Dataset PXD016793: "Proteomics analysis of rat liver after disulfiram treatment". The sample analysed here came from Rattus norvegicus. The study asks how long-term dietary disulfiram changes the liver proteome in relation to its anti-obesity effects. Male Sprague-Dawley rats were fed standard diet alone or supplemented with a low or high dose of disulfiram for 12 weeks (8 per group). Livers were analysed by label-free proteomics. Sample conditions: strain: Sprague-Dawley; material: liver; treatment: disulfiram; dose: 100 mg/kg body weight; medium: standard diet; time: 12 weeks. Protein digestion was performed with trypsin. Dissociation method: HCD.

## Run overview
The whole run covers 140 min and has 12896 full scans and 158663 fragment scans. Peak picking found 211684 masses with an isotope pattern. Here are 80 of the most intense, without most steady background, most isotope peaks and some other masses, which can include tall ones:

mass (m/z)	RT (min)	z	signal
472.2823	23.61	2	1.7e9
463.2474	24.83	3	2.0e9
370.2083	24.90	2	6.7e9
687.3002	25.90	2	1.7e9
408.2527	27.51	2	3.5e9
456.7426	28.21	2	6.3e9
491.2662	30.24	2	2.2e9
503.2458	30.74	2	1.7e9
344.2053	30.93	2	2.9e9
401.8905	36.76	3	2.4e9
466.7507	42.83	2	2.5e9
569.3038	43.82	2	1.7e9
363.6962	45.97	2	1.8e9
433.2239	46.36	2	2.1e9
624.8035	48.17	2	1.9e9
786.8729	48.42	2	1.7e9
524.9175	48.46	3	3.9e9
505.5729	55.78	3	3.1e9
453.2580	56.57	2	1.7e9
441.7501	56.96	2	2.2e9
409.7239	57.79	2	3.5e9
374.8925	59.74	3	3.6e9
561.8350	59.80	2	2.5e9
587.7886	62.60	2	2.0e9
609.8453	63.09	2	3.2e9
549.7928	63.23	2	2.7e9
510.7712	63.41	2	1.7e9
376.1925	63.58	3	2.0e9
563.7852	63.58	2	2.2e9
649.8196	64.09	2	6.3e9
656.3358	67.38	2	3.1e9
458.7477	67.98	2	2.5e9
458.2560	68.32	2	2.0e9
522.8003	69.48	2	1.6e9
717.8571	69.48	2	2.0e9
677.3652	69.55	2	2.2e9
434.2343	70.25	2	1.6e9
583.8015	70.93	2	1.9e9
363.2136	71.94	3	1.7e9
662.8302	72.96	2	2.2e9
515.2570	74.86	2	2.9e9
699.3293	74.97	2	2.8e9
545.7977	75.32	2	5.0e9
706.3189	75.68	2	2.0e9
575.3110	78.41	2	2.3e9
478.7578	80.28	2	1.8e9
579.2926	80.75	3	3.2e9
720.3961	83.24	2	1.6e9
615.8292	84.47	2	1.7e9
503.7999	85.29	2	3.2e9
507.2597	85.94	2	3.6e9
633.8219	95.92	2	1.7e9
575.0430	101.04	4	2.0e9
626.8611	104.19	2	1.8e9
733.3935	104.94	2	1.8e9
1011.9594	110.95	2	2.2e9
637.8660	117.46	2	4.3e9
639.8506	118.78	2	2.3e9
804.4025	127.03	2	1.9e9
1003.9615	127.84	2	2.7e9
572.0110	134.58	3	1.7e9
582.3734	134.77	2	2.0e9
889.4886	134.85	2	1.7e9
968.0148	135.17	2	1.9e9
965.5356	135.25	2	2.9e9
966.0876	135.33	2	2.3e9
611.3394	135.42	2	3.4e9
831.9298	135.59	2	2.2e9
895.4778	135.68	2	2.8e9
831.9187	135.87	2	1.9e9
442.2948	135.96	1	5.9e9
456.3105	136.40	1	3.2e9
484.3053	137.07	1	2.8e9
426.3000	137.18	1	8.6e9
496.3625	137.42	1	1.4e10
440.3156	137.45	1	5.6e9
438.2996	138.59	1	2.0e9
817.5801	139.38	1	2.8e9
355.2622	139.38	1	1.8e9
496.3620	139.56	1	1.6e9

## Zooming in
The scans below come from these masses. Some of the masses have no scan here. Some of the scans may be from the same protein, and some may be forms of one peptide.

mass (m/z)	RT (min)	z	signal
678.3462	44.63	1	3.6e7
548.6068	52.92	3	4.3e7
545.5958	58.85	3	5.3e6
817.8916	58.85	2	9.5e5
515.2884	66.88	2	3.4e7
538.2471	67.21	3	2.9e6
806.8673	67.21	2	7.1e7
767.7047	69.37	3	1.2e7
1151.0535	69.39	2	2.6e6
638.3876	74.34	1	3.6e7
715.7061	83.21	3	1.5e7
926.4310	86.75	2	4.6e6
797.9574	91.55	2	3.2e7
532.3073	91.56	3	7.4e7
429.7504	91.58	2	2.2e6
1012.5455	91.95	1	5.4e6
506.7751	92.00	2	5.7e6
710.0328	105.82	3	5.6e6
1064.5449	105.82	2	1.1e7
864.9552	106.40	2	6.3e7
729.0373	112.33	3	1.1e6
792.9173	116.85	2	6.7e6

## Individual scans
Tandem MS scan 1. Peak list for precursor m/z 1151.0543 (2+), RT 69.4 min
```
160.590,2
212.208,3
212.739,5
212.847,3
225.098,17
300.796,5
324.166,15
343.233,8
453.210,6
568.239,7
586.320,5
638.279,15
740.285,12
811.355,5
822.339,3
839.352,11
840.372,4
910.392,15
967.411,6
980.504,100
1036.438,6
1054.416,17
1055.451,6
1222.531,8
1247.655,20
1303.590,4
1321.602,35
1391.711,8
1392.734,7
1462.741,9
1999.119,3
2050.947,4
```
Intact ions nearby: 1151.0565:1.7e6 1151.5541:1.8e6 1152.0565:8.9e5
Best candidate: SHVEDGDVAGSPAVPPAEQDPVK
Reliability: confident
Lower-ranked matches: none
Fragment annotation:
* 343.23 = y3
* 586.32 = y5
* 980.50 = y9
* 1247.66 = y12
* 1391.71 = y14
* 1462.74 = y15
* 225.10 = b2
* 324.17 = b3
* 453.21 = b4
* 568.24 = b5
* 740.29 = b7
* 839.35 = b8
* 910.39 = b9
* 967.41 = b10
* 1222.53 = b13
* 1321.60 = b14
* 1036.44 = b11-H2O
* 1303.59 = b14-H2O
* 811.36 = a8
* 638.28 = int PPAEQD

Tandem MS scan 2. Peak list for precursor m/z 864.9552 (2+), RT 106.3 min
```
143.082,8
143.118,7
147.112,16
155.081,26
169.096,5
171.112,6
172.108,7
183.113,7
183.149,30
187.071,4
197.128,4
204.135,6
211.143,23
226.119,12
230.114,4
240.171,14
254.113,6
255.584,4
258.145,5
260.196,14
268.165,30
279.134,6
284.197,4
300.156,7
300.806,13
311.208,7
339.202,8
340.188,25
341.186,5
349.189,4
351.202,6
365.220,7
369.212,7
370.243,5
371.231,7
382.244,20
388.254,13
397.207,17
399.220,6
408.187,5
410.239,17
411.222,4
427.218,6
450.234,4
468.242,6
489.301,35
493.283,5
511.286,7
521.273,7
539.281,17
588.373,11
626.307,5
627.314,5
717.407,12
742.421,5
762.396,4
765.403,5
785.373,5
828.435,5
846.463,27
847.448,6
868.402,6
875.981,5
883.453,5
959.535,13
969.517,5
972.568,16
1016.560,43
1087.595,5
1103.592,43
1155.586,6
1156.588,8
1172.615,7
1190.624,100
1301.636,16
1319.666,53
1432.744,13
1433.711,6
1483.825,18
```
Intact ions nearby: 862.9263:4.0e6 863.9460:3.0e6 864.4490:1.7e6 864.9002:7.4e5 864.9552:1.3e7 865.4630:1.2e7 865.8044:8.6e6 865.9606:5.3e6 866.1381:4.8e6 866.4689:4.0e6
Best candidate: AAGPLESSGIEEVTQLK
Reliability: confident
Lower-ranked matches: none
Fragment annotation:
* 147.11 = y1
* 260.20 = y2
* 388.25 = y3
* 489.30 = y4
* 588.37 = y5
* 717.41 = y6
* 959.54 = y8
* 1016.56 = y9
* 1103.59 = y10
* 1190.62 = y11
* 1319.67 = y12
* 1432.74 = y13
* 765.40 = y14(2+)
* 143.08 = b2
* 410.24 = b5
* 539.28 = b6
* 626.31 = b7
* 883.45 = b10
* 370.24 = y3-H2O
* 371.23 = y3-NH3
* 1172.62 = y11-H2O
* 521.27 = b6-H2O
* 172.11 = a3
* 382.24 = a5
* 511.29 = a6
* 143.12 = int GI-CO
* 155.08 = int GP
* 171.11 = int GI
* 183.15 = int PL-CO
* 211.14 = int PL
* 226.12 = int AGP
* 230.11 = int TQ
* 258.15 = int SGI
* 268.17 = int GPL
* 300.16 = int GIE
* 339.20 = int AGPL
* 340.19 = int PLE
* 397.21 = int GPLE
* 427.22 = int PLES

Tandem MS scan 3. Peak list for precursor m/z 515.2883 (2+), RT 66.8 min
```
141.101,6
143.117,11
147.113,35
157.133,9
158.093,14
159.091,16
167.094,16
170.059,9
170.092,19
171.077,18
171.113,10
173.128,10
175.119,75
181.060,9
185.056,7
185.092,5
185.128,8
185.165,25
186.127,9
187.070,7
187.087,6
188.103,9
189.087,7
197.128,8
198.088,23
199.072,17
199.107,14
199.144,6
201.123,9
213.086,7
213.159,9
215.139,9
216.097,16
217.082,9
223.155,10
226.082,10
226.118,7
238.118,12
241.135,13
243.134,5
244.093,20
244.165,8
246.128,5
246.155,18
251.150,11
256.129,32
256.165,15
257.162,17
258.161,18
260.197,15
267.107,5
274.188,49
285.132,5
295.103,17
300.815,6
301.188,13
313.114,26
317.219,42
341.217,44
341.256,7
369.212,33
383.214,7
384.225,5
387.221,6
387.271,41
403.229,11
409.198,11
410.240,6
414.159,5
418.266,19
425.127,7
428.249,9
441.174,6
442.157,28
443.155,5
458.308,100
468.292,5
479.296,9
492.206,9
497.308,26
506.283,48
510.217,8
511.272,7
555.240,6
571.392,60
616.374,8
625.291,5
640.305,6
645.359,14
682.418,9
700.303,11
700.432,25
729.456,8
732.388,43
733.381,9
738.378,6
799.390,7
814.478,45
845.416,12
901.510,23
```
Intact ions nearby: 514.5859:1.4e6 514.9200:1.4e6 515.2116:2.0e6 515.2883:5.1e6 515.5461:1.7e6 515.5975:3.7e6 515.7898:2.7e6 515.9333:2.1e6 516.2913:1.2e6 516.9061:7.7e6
Best candidate: QSNELALVR
Reliability: confident
Lower-ranked matches: none
Fragment annotation:
* 175.12 = y1
* 274.19 = y2
* 387.27 = y3
* 458.31 = y4
* 571.39 = y5
* 700.43 = y6
* 814.48 = y7
* 901.51 = y8
* 216.10 = b2
* 158.09 = y1-NH3
* 257.16 = y2-NH3
* 682.42 = y6-H2O
* 198.09 = b2-H2O
* 199.07 = b2-NH3
* 313.11 = b3-NH3
* 441.17 = b4-H2O
* 442.16 = b4-NH3
* 555.24 = b5-NH3
* 625.29 = b6-H2O
* 738.38 = b7-H2O
* 188.10 = a2
* 506.28 = precursor-H2O(2+)
* 157.13 = int LA-CO
* 185.13 = int LA
* 185.17 = int LV-CO
* 213.16 = int LV
* 215.14 = int EL-CO
* 226.08 = int NE-H2O
* 243.13 = int EL
* 244.09 = int NE

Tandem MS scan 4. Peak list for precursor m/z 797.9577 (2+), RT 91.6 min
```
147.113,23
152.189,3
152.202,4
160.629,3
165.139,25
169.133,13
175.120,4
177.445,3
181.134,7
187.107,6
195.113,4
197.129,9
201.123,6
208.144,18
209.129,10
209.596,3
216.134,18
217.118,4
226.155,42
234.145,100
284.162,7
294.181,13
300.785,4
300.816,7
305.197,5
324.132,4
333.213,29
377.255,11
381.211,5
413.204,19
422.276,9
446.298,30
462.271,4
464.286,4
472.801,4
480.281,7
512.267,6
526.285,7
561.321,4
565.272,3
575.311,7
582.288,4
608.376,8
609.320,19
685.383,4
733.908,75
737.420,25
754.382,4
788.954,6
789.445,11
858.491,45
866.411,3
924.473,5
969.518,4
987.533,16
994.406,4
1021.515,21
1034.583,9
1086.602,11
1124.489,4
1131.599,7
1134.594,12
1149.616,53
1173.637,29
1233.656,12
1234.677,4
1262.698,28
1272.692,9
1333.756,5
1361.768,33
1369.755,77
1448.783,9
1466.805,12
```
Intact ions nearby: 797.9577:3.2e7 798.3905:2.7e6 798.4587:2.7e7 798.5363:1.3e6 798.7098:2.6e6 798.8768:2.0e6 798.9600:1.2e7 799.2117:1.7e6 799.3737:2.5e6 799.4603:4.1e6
Best candidate: KPPVSVEPSLDIVSK
Reliability: confident
Lower-ranked matches: none
Fragment annotation:
* 147.11 = y1
* 234.15 = y2
* 333.21 = y3
* 446.30 = y4
* 561.32 = y5
* 858.49 = y8
* 987.53 = y9
* 1086.60 = y10
* 1173.64 = y11
* 1272.69 = y12
* 1369.76 = y13
* 685.38 = y13(2+)
* 1466.81 = y14
* 733.91 = y14(2+)
* 226.16 = b2
* 422.28 = b4
* 608.38 = b6
* 737.42 = b7
* 1034.58 = b10
* 1149.62 = b11
* 575.31 = b11(2+)
* 1262.70 = b12
* 1361.77 = b13
* 216.13 = y2-H2O
* 217.12 = y2-NH3
* 969.52 = y9-H2O
* 208.14 = b2-H2O
* 209.13 = b2-NH3
* 305.20 = b3-H2O
* 1131.60 = b11-H2O
* 788.95 = precursor-H2O(2+)
* 789.45 = precursor-NH3(2+)
* 169.13 = int PV-CO
* 187.11 = int VS
* 195.11 = int PP
* 197.13 = int PV
* 201.12 = int SL
* 284.16 = int PVS
* 294.18 = int PPV
* 381.21 = int PPVS
* 413.20 = int SVEP
* 480.28 = int PPVSV
* 526.29 = int PSLDI
* 609.32 = int PPVSVE

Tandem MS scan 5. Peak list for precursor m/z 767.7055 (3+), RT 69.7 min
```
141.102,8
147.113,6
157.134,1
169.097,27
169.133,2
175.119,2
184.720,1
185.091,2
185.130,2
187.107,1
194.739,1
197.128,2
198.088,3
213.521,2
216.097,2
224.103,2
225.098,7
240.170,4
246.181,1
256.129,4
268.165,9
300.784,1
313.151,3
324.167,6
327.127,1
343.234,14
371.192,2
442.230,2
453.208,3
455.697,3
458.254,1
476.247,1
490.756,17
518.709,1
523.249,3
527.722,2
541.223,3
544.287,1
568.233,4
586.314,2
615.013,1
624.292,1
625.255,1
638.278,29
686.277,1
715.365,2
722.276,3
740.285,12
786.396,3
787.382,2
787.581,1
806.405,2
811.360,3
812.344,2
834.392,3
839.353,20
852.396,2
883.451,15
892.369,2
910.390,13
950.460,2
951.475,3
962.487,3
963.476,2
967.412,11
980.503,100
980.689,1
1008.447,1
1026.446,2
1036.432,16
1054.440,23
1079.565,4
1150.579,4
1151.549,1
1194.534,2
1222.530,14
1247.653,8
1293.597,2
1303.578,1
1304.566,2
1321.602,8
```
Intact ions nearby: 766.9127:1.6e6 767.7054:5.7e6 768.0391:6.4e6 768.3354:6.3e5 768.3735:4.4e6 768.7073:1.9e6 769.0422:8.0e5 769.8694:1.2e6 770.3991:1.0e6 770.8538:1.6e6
The same neutral mass as scan 1, in a different charge state and at about the same time. Recurring here: that scan's b9, b10, b13, b14, y3, y5, y9 and y12.
Best candidate: SHVEDGDVAGSPAVPPAEQDPVK
Reliability: confident
Lower-ranked matches: none
Fragment annotation:
* 147.11 = y1
* 246.18 = y2
* 343.23 = y3
* 458.25 = y4
* 586.31 = y5
* 715.37 = y6
* 786.40 = y7
* 883.45 = y8
* 442.23 = y8(2+)
* 980.50 = y9
* 490.76 = y9(2+)
* 1079.57 = y10
* 1247.65 = y12
* 225.10 = b2
* 324.17 = b3
* 453.21 = b4
* 568.23 = b5
* 625.26 = b6
* 740.29 = b7
* 839.35 = b8
* 910.39 = b9
* 455.70 = b9(2+)
* 967.41 = b10
* 1054.44 = b11
* 527.72 = b11(2+)
* 1222.53 = b13
* 1321.60 = b14
* 962.49 = y9-H2O
* 963.48 = y9-NH3
* 722.28 = b7-H2O
* 892.37 = b9-H2O
* 1036.43 = b11-H2O
* 1303.58 = b14-H2O
* 811.36 = a8
* 1026.45 = a11
* 1194.53 = a13
* 1293.60 = a14
* 141.10 = int PA-CO
* 169.10 = int PA
* 169.13 = int VP-CO
* 185.09 = int SP
* 197.13 = int VP
* 198.09 = int AGS-H2O
* 216.10 = int AGS
* 256.13 = int SPA
* 268.17 = int PAV
* 313.15 = int AGSP
* 523.25 = int PPAEQ
* 541.22 = int PAEQD
* 638.28 = int PPAEQD

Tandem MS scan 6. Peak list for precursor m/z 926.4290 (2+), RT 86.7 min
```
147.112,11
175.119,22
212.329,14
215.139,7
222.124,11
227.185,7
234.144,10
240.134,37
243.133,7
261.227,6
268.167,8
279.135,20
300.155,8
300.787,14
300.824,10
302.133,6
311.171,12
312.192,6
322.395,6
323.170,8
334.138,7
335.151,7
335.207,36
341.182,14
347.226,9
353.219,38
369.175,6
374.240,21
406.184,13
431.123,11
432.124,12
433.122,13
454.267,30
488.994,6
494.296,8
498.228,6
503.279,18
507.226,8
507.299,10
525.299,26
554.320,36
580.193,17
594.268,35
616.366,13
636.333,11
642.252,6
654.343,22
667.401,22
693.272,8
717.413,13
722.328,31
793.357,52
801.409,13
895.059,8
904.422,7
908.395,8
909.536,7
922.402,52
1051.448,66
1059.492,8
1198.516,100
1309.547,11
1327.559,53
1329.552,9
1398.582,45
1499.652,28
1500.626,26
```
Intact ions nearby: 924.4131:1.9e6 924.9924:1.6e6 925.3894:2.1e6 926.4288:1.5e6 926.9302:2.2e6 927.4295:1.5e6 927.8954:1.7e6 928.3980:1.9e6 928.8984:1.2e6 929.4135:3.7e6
Best candidate: (pyro)-QKLTAEFEEAQSTAC(cam)R
Reliability: confident
Lower-ranked matches: none
Fragment annotation:
* 175.12 = y1
* 335.15 = y2
* 406.18 = y3
* 507.23 = y4
* 594.27 = y5
* 722.33 = y6
* 793.36 = y7
* 922.40 = y8
* 1051.45 = y9
* 1198.52 = y10
* 1327.56 = y11
* 1398.58 = y12
* 1499.65 = y13
* 240.13 = b2
* 353.22 = b3
* 454.27 = b4
* 525.30 = b5
* 654.34 = b6
* 801.41 = b7
* 1059.49 = b9
* 1309.55 = y11-H2O
* 222.12 = b2-H2O
* 335.21 = b3-H2O
* 507.30 = b5-H2O
* 636.33 = b6-H2O
* 215.14 = int LT
* 302.13 = int TAE

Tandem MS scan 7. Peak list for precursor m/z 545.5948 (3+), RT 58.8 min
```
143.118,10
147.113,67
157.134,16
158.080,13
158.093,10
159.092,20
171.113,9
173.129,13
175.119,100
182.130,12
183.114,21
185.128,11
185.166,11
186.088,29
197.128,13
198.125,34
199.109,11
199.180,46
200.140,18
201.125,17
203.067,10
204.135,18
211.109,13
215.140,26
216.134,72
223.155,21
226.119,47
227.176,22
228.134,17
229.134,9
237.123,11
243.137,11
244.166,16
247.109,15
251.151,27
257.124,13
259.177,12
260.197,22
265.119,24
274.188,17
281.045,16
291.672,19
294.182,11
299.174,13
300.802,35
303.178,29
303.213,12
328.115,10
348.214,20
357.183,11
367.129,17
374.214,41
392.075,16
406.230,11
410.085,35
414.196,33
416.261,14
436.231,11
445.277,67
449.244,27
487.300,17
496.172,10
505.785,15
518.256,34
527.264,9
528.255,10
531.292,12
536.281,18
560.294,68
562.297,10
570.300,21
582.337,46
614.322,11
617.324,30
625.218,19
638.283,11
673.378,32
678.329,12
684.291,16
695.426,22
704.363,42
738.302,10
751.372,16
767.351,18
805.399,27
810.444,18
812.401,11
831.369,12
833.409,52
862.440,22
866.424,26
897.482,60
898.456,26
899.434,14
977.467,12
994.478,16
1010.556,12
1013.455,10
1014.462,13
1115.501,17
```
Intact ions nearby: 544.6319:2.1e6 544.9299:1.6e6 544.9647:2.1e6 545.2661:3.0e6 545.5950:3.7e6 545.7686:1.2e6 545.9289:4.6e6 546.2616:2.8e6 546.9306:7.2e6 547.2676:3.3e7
Best candidate: SKC(triox)EELSDLHGQLK
Reliability: probable
Lower-ranked matches: none
Fragment annotation:
* 147.11 = y1
* 260.20 = y2
* 445.28 = y4
* 582.34 = y5
* 291.67 = y5(2+)
* 695.43 = y6
* 348.21 = y6(2+)
* 810.44 = y7
* 897.48 = y8
* 449.24 = y8(2+)
* 1010.56 = y9
* 505.79 = y9(2+)
* 216.13 = b2
* 367.13 = b3
* 496.17 = b4
* 625.22 = b5
* 738.30 = b6
* 198.13 = b2-H2O
* 199.11 = b2-NH3
* 299.17 = int GQL
* 392.08 = int C(triox)EE-H2O
* 410.09 = int C(triox)EE
* 436.23 = int LHGQ

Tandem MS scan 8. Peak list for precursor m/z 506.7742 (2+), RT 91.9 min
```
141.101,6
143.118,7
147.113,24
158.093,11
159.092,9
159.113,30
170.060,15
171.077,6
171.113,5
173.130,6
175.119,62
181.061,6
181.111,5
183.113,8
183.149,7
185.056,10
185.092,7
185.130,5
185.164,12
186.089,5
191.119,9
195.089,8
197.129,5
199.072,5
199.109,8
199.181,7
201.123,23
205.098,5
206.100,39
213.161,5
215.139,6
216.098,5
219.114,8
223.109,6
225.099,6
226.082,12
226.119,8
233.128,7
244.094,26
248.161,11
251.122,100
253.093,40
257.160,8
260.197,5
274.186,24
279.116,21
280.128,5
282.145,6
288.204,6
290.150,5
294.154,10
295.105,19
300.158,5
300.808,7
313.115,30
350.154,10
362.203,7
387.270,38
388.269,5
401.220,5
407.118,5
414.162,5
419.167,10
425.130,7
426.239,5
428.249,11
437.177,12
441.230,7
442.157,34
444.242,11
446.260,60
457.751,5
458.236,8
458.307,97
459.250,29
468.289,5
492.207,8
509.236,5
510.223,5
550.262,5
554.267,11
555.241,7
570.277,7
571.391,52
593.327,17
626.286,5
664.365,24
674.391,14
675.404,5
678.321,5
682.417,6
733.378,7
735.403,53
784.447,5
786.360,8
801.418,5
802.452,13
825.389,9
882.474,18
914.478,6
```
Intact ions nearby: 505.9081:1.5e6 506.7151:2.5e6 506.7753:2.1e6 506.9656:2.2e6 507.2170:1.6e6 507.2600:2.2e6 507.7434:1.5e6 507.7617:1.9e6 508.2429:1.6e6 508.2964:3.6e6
Relative to scan 3, the neutral mass is about 17.03 Da lighter. Shared peaks include that scan's y1, y2, y3, y4 and y5. Moved by the same mass: scan 3's b2 to 199.07.
Best candidate: (pyro)-QSNELALVR
Reliability: confident
Lower-ranked matches: none
Fragment annotation:
* 175.12 = y1
* 274.19 = y2
* 387.27 = y3
* 458.31 = y4
* 571.39 = y5
* 199.07 = b2
* 313.12 = b3
* 442.16 = b4
* 555.24 = b5
* 626.29 = b6
* 158.09 = y1-NH3
* 257.16 = y2-NH3
* 682.42 = y6-H2O
* 181.06 = b2-H2O
* 295.11 = b3-H2O
* 425.13 = b4-NH3
* 171.08 = a2
* 414.16 = a4
Another precursor seems to contribute: MFAAFPTTK (2+), giving y1 147.11, y2 248.16, b2 279.12, b3 350.15, y4 446.26, y5 593.33, y6 664.37, y7 735.40, y8 882.47

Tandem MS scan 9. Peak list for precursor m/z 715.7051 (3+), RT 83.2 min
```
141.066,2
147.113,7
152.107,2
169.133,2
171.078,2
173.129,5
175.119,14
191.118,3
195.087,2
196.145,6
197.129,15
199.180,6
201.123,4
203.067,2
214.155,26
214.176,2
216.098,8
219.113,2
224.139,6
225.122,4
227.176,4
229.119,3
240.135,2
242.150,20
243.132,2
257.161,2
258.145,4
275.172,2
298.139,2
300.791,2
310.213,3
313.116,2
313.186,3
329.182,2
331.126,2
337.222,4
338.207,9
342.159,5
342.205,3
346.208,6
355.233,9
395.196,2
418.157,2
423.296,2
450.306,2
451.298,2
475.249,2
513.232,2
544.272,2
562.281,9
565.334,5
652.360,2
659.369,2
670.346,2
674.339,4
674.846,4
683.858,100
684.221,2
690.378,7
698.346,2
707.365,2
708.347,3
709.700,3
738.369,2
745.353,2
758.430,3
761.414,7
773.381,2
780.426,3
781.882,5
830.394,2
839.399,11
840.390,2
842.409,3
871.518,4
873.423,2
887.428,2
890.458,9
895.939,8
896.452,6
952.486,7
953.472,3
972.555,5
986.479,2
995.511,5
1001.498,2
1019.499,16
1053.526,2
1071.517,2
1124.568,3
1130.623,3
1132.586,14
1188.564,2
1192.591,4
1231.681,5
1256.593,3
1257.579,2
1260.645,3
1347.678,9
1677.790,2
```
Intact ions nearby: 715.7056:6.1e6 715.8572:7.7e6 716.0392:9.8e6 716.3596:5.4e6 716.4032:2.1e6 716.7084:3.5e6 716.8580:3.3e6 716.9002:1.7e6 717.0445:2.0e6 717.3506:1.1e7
Best candidate: QLLLDSQSQLEEAKSEAQK
Reliability: confident
Lower-ranked matches: none
Fragment annotation:
* 147.11 = y1
* 275.17 = y2
* 346.21 = y3
* 475.25 = y4
* 562.28 = y5
* 690.38 = y6
* 761.41 = y7
* 890.46 = y8
* 1019.50 = y9
* 1132.59 = y10
* 1260.65 = y11
* 1347.68 = y12
* 674.34 = y12(2+)
* 738.37 = y13(2+)
* 781.88 = y14(2+)
* 1677.79 = y15
* 839.40 = y15(2+)
* 895.94 = y16(2+)
* 952.49 = y17(2+)
* 242.15 = b2
* 355.23 = b3
* 257.16 = y2-H2O
* 258.15 = y2-NH3
* 329.18 = y3-NH3
* 544.27 = y5-H2O
* 873.42 = y8-NH3
* 1001.50 = y9-H2O
* 830.39 = y15-H2O(2+)
* 887.43 = y16-NH3(2+)
* 224.14 = b2-H2O
* 225.12 = b2-NH3
* 337.22 = b3-H2O
* 338.21 = b3-NH3
* 450.31 = b4-H2O
* 565.33 = b5-H2O
* 652.36 = b6-H2O
* 780.43 = b7-H2O
* 995.51 = b9-H2O
* 214.16 = a2
* 709.70 = precursor-H2O(3+)
* 199.18 = int LL-CO
* 203.07 = int DS
* 216.10 = int SQ
* 227.18 = int LL
* 229.12 = int LD
* 243.13 = int LE
* 313.12 = int DSQ-H2O
* 331.13 = int DSQ
* 418.16 = int DSQS
* 674.85 = y12(2+) iso1
Another precursor seems to contribute: TVTSATIVYHLAR (2+), giving y1 175.12, b2 201.12, y6 758.43, y7 871.52, y8 972.56, y10 1130.62, y11 1231.68

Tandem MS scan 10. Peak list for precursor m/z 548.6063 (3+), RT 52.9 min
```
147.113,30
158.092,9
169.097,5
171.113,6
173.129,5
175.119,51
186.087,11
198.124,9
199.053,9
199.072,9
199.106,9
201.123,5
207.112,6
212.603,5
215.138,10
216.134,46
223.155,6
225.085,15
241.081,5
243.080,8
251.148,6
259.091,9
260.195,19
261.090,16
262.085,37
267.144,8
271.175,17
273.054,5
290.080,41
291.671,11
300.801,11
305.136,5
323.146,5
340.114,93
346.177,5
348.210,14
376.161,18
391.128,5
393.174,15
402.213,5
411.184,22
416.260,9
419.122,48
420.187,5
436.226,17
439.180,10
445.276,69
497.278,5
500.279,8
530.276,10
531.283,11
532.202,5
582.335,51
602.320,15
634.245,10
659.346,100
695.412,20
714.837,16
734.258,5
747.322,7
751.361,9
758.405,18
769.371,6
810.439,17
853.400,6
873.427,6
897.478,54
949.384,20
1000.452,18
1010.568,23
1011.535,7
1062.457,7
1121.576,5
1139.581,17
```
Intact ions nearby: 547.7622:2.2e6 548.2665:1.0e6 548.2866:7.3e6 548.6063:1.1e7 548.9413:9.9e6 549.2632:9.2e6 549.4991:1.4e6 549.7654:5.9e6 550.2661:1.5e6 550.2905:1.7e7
Against scan 7, the neutral mass is about 9.03 Da heavier. Shared peaks include scan 7's y4, y5, y5(2+), y6, y6(2+), y7, y8 and y9. Shifted by that mass: that scan's b3 to 376.16, b5 to 634.25, b6 to 747.32.
Best candidate: SKC(cam)EELSDLHGQLK
Reliability: confident
Lower-ranked matches: none
Fragment annotation:
* 147.11 = y1
* 260.20 = y2
* 445.28 = y4
* 582.34 = y5
* 291.67 = y5(2+)
* 695.41 = y6
* 348.21 = y6(2+)
* 810.44 = y7
* 897.48 = y8
* 1010.57 = y9
* 1139.58 = y10
* 714.84 = y12(2+)
* 216.13 = b2
* 376.16 = b3
* 634.25 = b5
* 747.32 = b6
* 949.38 = b8
* 1062.46 = b9
* 497.28 = y9-NH3(2+)
* 1121.58 = y10-H2O
* 198.12 = b2-H2O
* 199.11 = b2-NH3
* 323.15 = int HGQ
* 419.12 = int C(cam)EE
* 436.23 = int LHGQ
* 532.20 = int C(cam)EEL

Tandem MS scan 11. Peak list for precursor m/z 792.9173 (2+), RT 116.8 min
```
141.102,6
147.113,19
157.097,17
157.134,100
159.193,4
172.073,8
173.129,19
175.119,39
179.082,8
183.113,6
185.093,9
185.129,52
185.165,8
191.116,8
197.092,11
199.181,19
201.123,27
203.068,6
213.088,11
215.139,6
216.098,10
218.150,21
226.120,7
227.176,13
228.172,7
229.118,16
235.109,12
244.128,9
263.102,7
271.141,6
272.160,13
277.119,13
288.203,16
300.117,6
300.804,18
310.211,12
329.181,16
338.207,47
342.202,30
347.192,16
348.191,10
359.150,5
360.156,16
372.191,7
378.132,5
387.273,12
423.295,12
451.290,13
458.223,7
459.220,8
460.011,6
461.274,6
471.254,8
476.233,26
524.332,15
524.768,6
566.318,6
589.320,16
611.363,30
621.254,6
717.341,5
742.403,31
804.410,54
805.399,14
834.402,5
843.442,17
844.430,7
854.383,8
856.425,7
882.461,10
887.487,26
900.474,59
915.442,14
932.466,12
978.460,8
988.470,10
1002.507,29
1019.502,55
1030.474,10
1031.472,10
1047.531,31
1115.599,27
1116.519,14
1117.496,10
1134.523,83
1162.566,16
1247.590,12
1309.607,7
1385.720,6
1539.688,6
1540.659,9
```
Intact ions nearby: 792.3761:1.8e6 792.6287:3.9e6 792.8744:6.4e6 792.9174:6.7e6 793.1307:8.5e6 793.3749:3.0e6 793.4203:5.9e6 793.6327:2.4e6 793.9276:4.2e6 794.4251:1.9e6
Best candidate: (pyro)-QLLLDSQSQLEEAK
Reliability: probable
Lower-ranked matches: none
Fragment annotation:
* 147.11 = y1
* 218.15 = y2
* 347.19 = y3
* 476.23 = y4
* 589.32 = y5
* 804.41 = y7
* 932.47 = y8
* 1019.50 = y9
* 1134.52 = y10
* 338.21 = b3
* 451.29 = b4
* 566.32 = b5
* 201.12 = y2-NH3
* 329.18 = y3-H2O
* 458.22 = y4-H2O
* 915.44 = y8-NH3
* 1116.52 = y10-H2O
* 1117.50 = y10-NH3
* 310.21 = a3
* 423.30 = a4
* 342.20 = int LLD
Another precursor seems to contribute: SLGNVIDPDTIISGGK (2+), giving b4 372.19, y5 461.27, b5 471.25, y9 887.49, y10 1002.51, y11 1115.60, y14 1385.72

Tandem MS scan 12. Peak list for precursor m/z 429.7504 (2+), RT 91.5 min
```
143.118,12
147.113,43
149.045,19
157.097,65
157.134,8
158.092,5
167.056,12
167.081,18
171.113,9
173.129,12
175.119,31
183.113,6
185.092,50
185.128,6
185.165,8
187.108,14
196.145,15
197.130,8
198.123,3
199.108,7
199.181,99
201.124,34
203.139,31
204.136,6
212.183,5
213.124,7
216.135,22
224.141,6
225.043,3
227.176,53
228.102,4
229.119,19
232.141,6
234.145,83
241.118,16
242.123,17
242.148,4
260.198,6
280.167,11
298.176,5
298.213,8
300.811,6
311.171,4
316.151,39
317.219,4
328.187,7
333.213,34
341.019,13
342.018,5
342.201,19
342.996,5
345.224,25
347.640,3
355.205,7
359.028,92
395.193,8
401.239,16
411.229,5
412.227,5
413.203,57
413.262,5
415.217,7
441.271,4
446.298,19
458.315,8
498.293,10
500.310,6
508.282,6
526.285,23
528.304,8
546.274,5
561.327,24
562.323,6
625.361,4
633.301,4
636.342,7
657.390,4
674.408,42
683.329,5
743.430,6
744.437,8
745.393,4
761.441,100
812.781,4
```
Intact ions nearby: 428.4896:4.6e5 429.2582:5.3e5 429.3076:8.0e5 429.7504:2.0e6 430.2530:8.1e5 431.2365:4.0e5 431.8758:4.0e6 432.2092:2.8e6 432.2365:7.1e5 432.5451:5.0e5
Against scan 4, this peptide measures about 736.41 Da lighter. The two peak together, so the shorter may have broken off the longer in the ion source. The peaks in common include that scan's y1, y2, y3, y4 and y5. Moved by the same mass: that scan's b10 to 298.18 (b3 here), b11 to 413.20 (b4 here), b12 to 526.29 (b5 here), b13 to 625.36 (b6 here).
Best candidate: PSLDIVSK
Reliability: confident
Lower-ranked matches: none
Fragment annotation:
* 147.11 = y1
* 234.15 = y2
* 333.21 = y3
* 446.30 = y4
* 561.33 = y5
* 674.41 = y6
* 761.44 = y7
* 185.09 = b2
* 298.18 = b3
* 413.20 = b4
* 526.29 = b5
* 625.36 = b6
* 216.14 = y2-H2O
* 743.43 = y7-H2O
* 167.08 = b2-H2O
* 280.17 = b3-H2O
* 395.19 = b4-H2O
* 508.28 = b5-H2O
* 157.10 = a2
* 498.29 = a5
* 173.13 = int SL-CO
* 183.11 = int SL-H2O
* 187.11 = int VS
* 201.12 = int SL
* 229.12 = int LD
* 316.15 = int SLD
* 328.19 = int DIV
* 342.20 = int LDI
* 415.22 = int DIVS
* 441.27 = int LDIV

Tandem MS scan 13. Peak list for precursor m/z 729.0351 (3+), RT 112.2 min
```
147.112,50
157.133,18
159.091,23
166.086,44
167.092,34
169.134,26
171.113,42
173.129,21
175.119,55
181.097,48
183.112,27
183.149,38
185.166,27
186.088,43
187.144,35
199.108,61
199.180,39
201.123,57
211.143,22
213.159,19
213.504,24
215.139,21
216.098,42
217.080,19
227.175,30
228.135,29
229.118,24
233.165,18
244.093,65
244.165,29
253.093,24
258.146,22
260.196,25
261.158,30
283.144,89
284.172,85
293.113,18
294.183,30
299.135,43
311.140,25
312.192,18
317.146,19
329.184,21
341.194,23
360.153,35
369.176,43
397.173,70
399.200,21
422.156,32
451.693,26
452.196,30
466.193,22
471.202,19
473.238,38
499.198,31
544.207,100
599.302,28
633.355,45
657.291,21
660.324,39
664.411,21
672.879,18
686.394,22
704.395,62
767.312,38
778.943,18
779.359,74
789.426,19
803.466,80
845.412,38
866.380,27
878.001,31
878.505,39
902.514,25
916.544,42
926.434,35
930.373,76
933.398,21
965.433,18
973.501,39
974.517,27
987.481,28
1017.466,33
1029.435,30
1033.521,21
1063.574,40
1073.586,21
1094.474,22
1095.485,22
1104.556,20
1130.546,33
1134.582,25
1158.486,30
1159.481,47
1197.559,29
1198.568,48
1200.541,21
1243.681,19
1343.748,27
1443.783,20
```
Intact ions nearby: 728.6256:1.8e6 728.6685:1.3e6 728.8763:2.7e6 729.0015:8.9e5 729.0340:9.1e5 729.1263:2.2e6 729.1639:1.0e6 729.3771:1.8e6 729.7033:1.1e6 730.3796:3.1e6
Best candidate: no reliable match

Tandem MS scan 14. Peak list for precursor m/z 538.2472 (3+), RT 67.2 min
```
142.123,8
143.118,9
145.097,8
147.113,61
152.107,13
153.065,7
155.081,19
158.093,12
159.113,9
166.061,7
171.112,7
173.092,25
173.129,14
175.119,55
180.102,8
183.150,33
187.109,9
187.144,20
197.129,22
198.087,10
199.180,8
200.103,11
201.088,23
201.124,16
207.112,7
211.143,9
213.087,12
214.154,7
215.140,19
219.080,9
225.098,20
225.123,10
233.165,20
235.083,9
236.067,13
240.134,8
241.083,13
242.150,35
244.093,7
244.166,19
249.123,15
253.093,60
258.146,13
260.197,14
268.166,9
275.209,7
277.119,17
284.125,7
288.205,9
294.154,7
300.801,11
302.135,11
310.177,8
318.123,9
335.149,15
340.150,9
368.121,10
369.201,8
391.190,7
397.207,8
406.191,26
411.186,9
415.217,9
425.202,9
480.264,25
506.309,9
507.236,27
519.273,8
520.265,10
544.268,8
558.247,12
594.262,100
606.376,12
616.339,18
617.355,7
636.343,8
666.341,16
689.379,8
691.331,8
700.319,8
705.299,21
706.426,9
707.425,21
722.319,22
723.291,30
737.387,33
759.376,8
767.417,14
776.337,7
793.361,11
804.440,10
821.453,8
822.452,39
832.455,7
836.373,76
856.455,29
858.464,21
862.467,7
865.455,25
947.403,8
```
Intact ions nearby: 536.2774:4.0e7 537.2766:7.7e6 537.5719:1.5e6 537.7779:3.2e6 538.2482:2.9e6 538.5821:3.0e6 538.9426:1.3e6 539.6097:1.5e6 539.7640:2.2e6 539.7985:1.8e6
Relative to scan 6, this peptide measures about 239.12 Da lighter. Recurring here: scan 6's y1, y2, y3, y4, y5, y6 and y7. Moved by the same mass: that scan's b4 to 215.14 (b2 here), b6 to 415.22 (b4 here).
Best candidate: LTAEFEEAQSTAC(cam)R
Reliability: confident
Lower-ranked matches: none
Fragment annotation:
* 175.12 = y1
* 335.15 = y2
* 406.19 = y3
* 507.24 = y4
* 594.26 = y5
* 722.32 = y6
* 793.36 = y7
* 215.14 = b2
* 415.22 = b4
* 691.33 = b6
* 158.09 = y1-NH3
* 318.12 = y2-NH3
* 705.30 = y6-NH3
* 776.34 = y7-NH3
* 197.13 = b2-H2O
* 268.17 = b3-H2O
* 397.21 = b4-H2O
* 544.27 = b5-H2O
* 187.14 = a2
* 284.13 = int TAE-H2O
* 302.14 = int TAE

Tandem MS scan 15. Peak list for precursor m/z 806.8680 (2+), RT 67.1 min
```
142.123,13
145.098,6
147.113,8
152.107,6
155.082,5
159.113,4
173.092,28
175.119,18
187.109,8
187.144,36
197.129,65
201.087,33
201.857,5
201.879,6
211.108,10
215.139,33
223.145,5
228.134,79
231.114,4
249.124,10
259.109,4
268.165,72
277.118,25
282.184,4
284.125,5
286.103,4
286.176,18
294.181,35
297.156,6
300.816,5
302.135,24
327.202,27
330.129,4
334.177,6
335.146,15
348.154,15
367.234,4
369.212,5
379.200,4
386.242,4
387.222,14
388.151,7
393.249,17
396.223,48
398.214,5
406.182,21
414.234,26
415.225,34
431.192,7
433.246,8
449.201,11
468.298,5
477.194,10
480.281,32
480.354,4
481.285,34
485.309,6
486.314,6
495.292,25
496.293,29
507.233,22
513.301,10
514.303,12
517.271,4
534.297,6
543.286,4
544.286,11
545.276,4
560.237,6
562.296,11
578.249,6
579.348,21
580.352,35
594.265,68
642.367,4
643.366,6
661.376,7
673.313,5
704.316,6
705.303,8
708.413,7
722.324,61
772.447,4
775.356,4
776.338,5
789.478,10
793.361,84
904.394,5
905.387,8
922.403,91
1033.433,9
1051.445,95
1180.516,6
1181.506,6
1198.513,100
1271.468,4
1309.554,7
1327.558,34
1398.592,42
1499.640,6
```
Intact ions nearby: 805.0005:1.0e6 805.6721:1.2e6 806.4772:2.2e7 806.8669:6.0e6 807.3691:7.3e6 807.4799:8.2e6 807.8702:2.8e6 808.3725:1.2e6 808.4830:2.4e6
Same neutral mass as scan 14, at another charge and at about the same time. Shared peaks include scan 14's b2, y1, y2, y3, y4, y5, y6 and y7.
Best candidate: LTAEFEEAQSTAC(cam)R
Reliability: confident
Lower-ranked matches: none
Fragment annotation:
* 175.12 = y1
* 335.15 = y2
* 406.18 = y3
* 507.23 = y4
* 594.27 = y5
* 722.32 = y6
* 793.36 = y7
* 922.40 = y8
* 1051.45 = y9
* 1198.51 = y10
* 1327.56 = y11
* 1398.59 = y12
* 1499.64 = y13
* 215.14 = b2
* 286.18 = b3
* 704.32 = y6-H2O
* 705.30 = y6-NH3
* 775.36 = y7-H2O
* 776.34 = y7-NH3
* 904.39 = y8-H2O
* 1033.43 = y9-H2O
* 1309.55 = y11-H2O
* 197.13 = b2-H2O
* 268.17 = b3-H2O
* 673.31 = b6-H2O
* 187.14 = a2
* 145.10 = int TA-CO
* 155.08 = int TA-H2O
* 173.09 = int TA
* 201.09 = int AE
* 249.12 = int EF-CO
* 259.11 = int EF-H2O
* 277.12 = int EF
* 284.13 = int TAE-H2O
* 302.14 = int TAE
* 330.13 = int EEA
* 348.15 = int AEF
* 449.20 = int TAEF
* 477.19 = int AEFE

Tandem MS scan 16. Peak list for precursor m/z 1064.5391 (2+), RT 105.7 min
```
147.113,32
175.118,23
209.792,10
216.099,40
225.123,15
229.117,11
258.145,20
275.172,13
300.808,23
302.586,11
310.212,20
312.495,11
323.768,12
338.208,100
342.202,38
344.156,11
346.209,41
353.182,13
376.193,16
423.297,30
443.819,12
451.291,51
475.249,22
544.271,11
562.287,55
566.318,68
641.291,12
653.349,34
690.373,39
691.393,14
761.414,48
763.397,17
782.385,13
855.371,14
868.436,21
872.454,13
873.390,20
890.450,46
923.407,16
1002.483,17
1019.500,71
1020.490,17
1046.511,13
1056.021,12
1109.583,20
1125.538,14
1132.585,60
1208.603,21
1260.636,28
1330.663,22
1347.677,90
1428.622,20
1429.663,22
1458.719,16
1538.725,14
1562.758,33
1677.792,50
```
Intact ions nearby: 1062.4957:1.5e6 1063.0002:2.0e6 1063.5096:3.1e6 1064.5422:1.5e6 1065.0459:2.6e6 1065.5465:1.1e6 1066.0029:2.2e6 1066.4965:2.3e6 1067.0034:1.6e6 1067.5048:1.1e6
Compared with scan 9, this peptide measures about 17.03 Da lighter. Shared peaks include scan 9's y6, y7, y8, y9, y10, y11, y12 and y15. Shifted by that mass: that scan's b2 to 225.12, b3 to 338.21.
Best candidate: (pyro)-QLLLDSQSQLEEAKSEAQK
Reliability: confident
Lower-ranked matches: none
Fragment annotation:
* 147.11 = y1
* 275.17 = y2
* 346.21 = y3
* 475.25 = y4
* 562.29 = y5
* 690.37 = y6
* 761.41 = y7
* 890.45 = y8
* 1019.50 = y9
* 1132.59 = y10
* 1260.64 = y11
* 1347.68 = y12
* 1562.76 = y14
* 1677.79 = y15
* 225.12 = b2
* 338.21 = b3
* 451.29 = b4
* 566.32 = b5
* 653.35 = b6
* 868.44 = b8
* 1109.58 = b10
* 258.15 = y2-NH3
* 544.27 = y5-H2O
* 872.45 = y8-H2O
* 1002.48 = y9-NH3
* 1330.66 = y12-NH3
* 1458.72 = y13-NH3
* 763.40 = b7-H2O
* 310.21 = a3
* 423.30 = a4
* 1056.02 = precursor-NH3(2+)
* 216.10 = int SQ
* 229.12 = int LD
* 342.20 = int LLD
* 344.16 = int QSQ

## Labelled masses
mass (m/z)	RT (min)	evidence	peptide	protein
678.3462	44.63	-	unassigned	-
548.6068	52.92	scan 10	SKC(cam)EELSDLHGQLK	Rrbp1
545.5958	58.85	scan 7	SKC(triox)EELSDLHGQLK	Rrbp1
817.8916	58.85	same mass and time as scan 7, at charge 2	SKC(triox)EELSDLHGQLK	Rrbp1
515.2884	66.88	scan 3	QSNELALVR	Rrbp1
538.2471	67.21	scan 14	LTAEFEEAQSTAC(cam)R	Rrbp1
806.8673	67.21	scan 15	LTAEFEEAQSTAC(cam)R	Rrbp1
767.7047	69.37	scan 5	SHVEDGDVAGSPAVPPAEQDPVK	Rrbp1
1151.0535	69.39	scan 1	SHVEDGDVAGSPAVPPAEQDPVK	Rrbp1
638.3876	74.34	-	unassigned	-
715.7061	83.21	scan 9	QLLLDSQSQLEEAKSEAQK	Rrbp1
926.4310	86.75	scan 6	(pyro)-QKLTAEFEEAQSTAC(cam)R	Rrbp1
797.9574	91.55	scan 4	KPPVSVEPSLDIVSK	Rrbp1
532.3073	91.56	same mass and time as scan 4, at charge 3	KPPVSVEPSLDIVSK	Rrbp1
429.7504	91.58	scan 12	PSLDIVSK	Rrbp1
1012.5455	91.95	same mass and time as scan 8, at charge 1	(pyro)-QSNELALVR	Rrbp1
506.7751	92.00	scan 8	(pyro)-QSNELALVR	Rrbp1
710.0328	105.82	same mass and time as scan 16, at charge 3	(pyro)-QLLLDSQSQLEEAKSEAQK	Rrbp1
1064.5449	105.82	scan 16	(pyro)-QLLLDSQSQLEEAKSEAQK	Rrbp1
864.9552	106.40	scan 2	AAGPLESSGIEEVTQLK	Rrbp1
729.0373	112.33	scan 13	unassigned	-
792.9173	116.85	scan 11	(pyro)-QLLLDSQSQLEEAK	Rrbp1

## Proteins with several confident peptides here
- Scans 1, 2, 3, 4, 5, 6, 7, 8, 9, 10, 11, 12, 14, 15 and 16: 10 peptides of Ribosome-binding protein 1 (Rrbp1, F1M853). These scans cover residues 981-994, 1146-1160, 1275-1302, 1310-1332, 1352-1367 and 1377-1393 of its 1453 residues.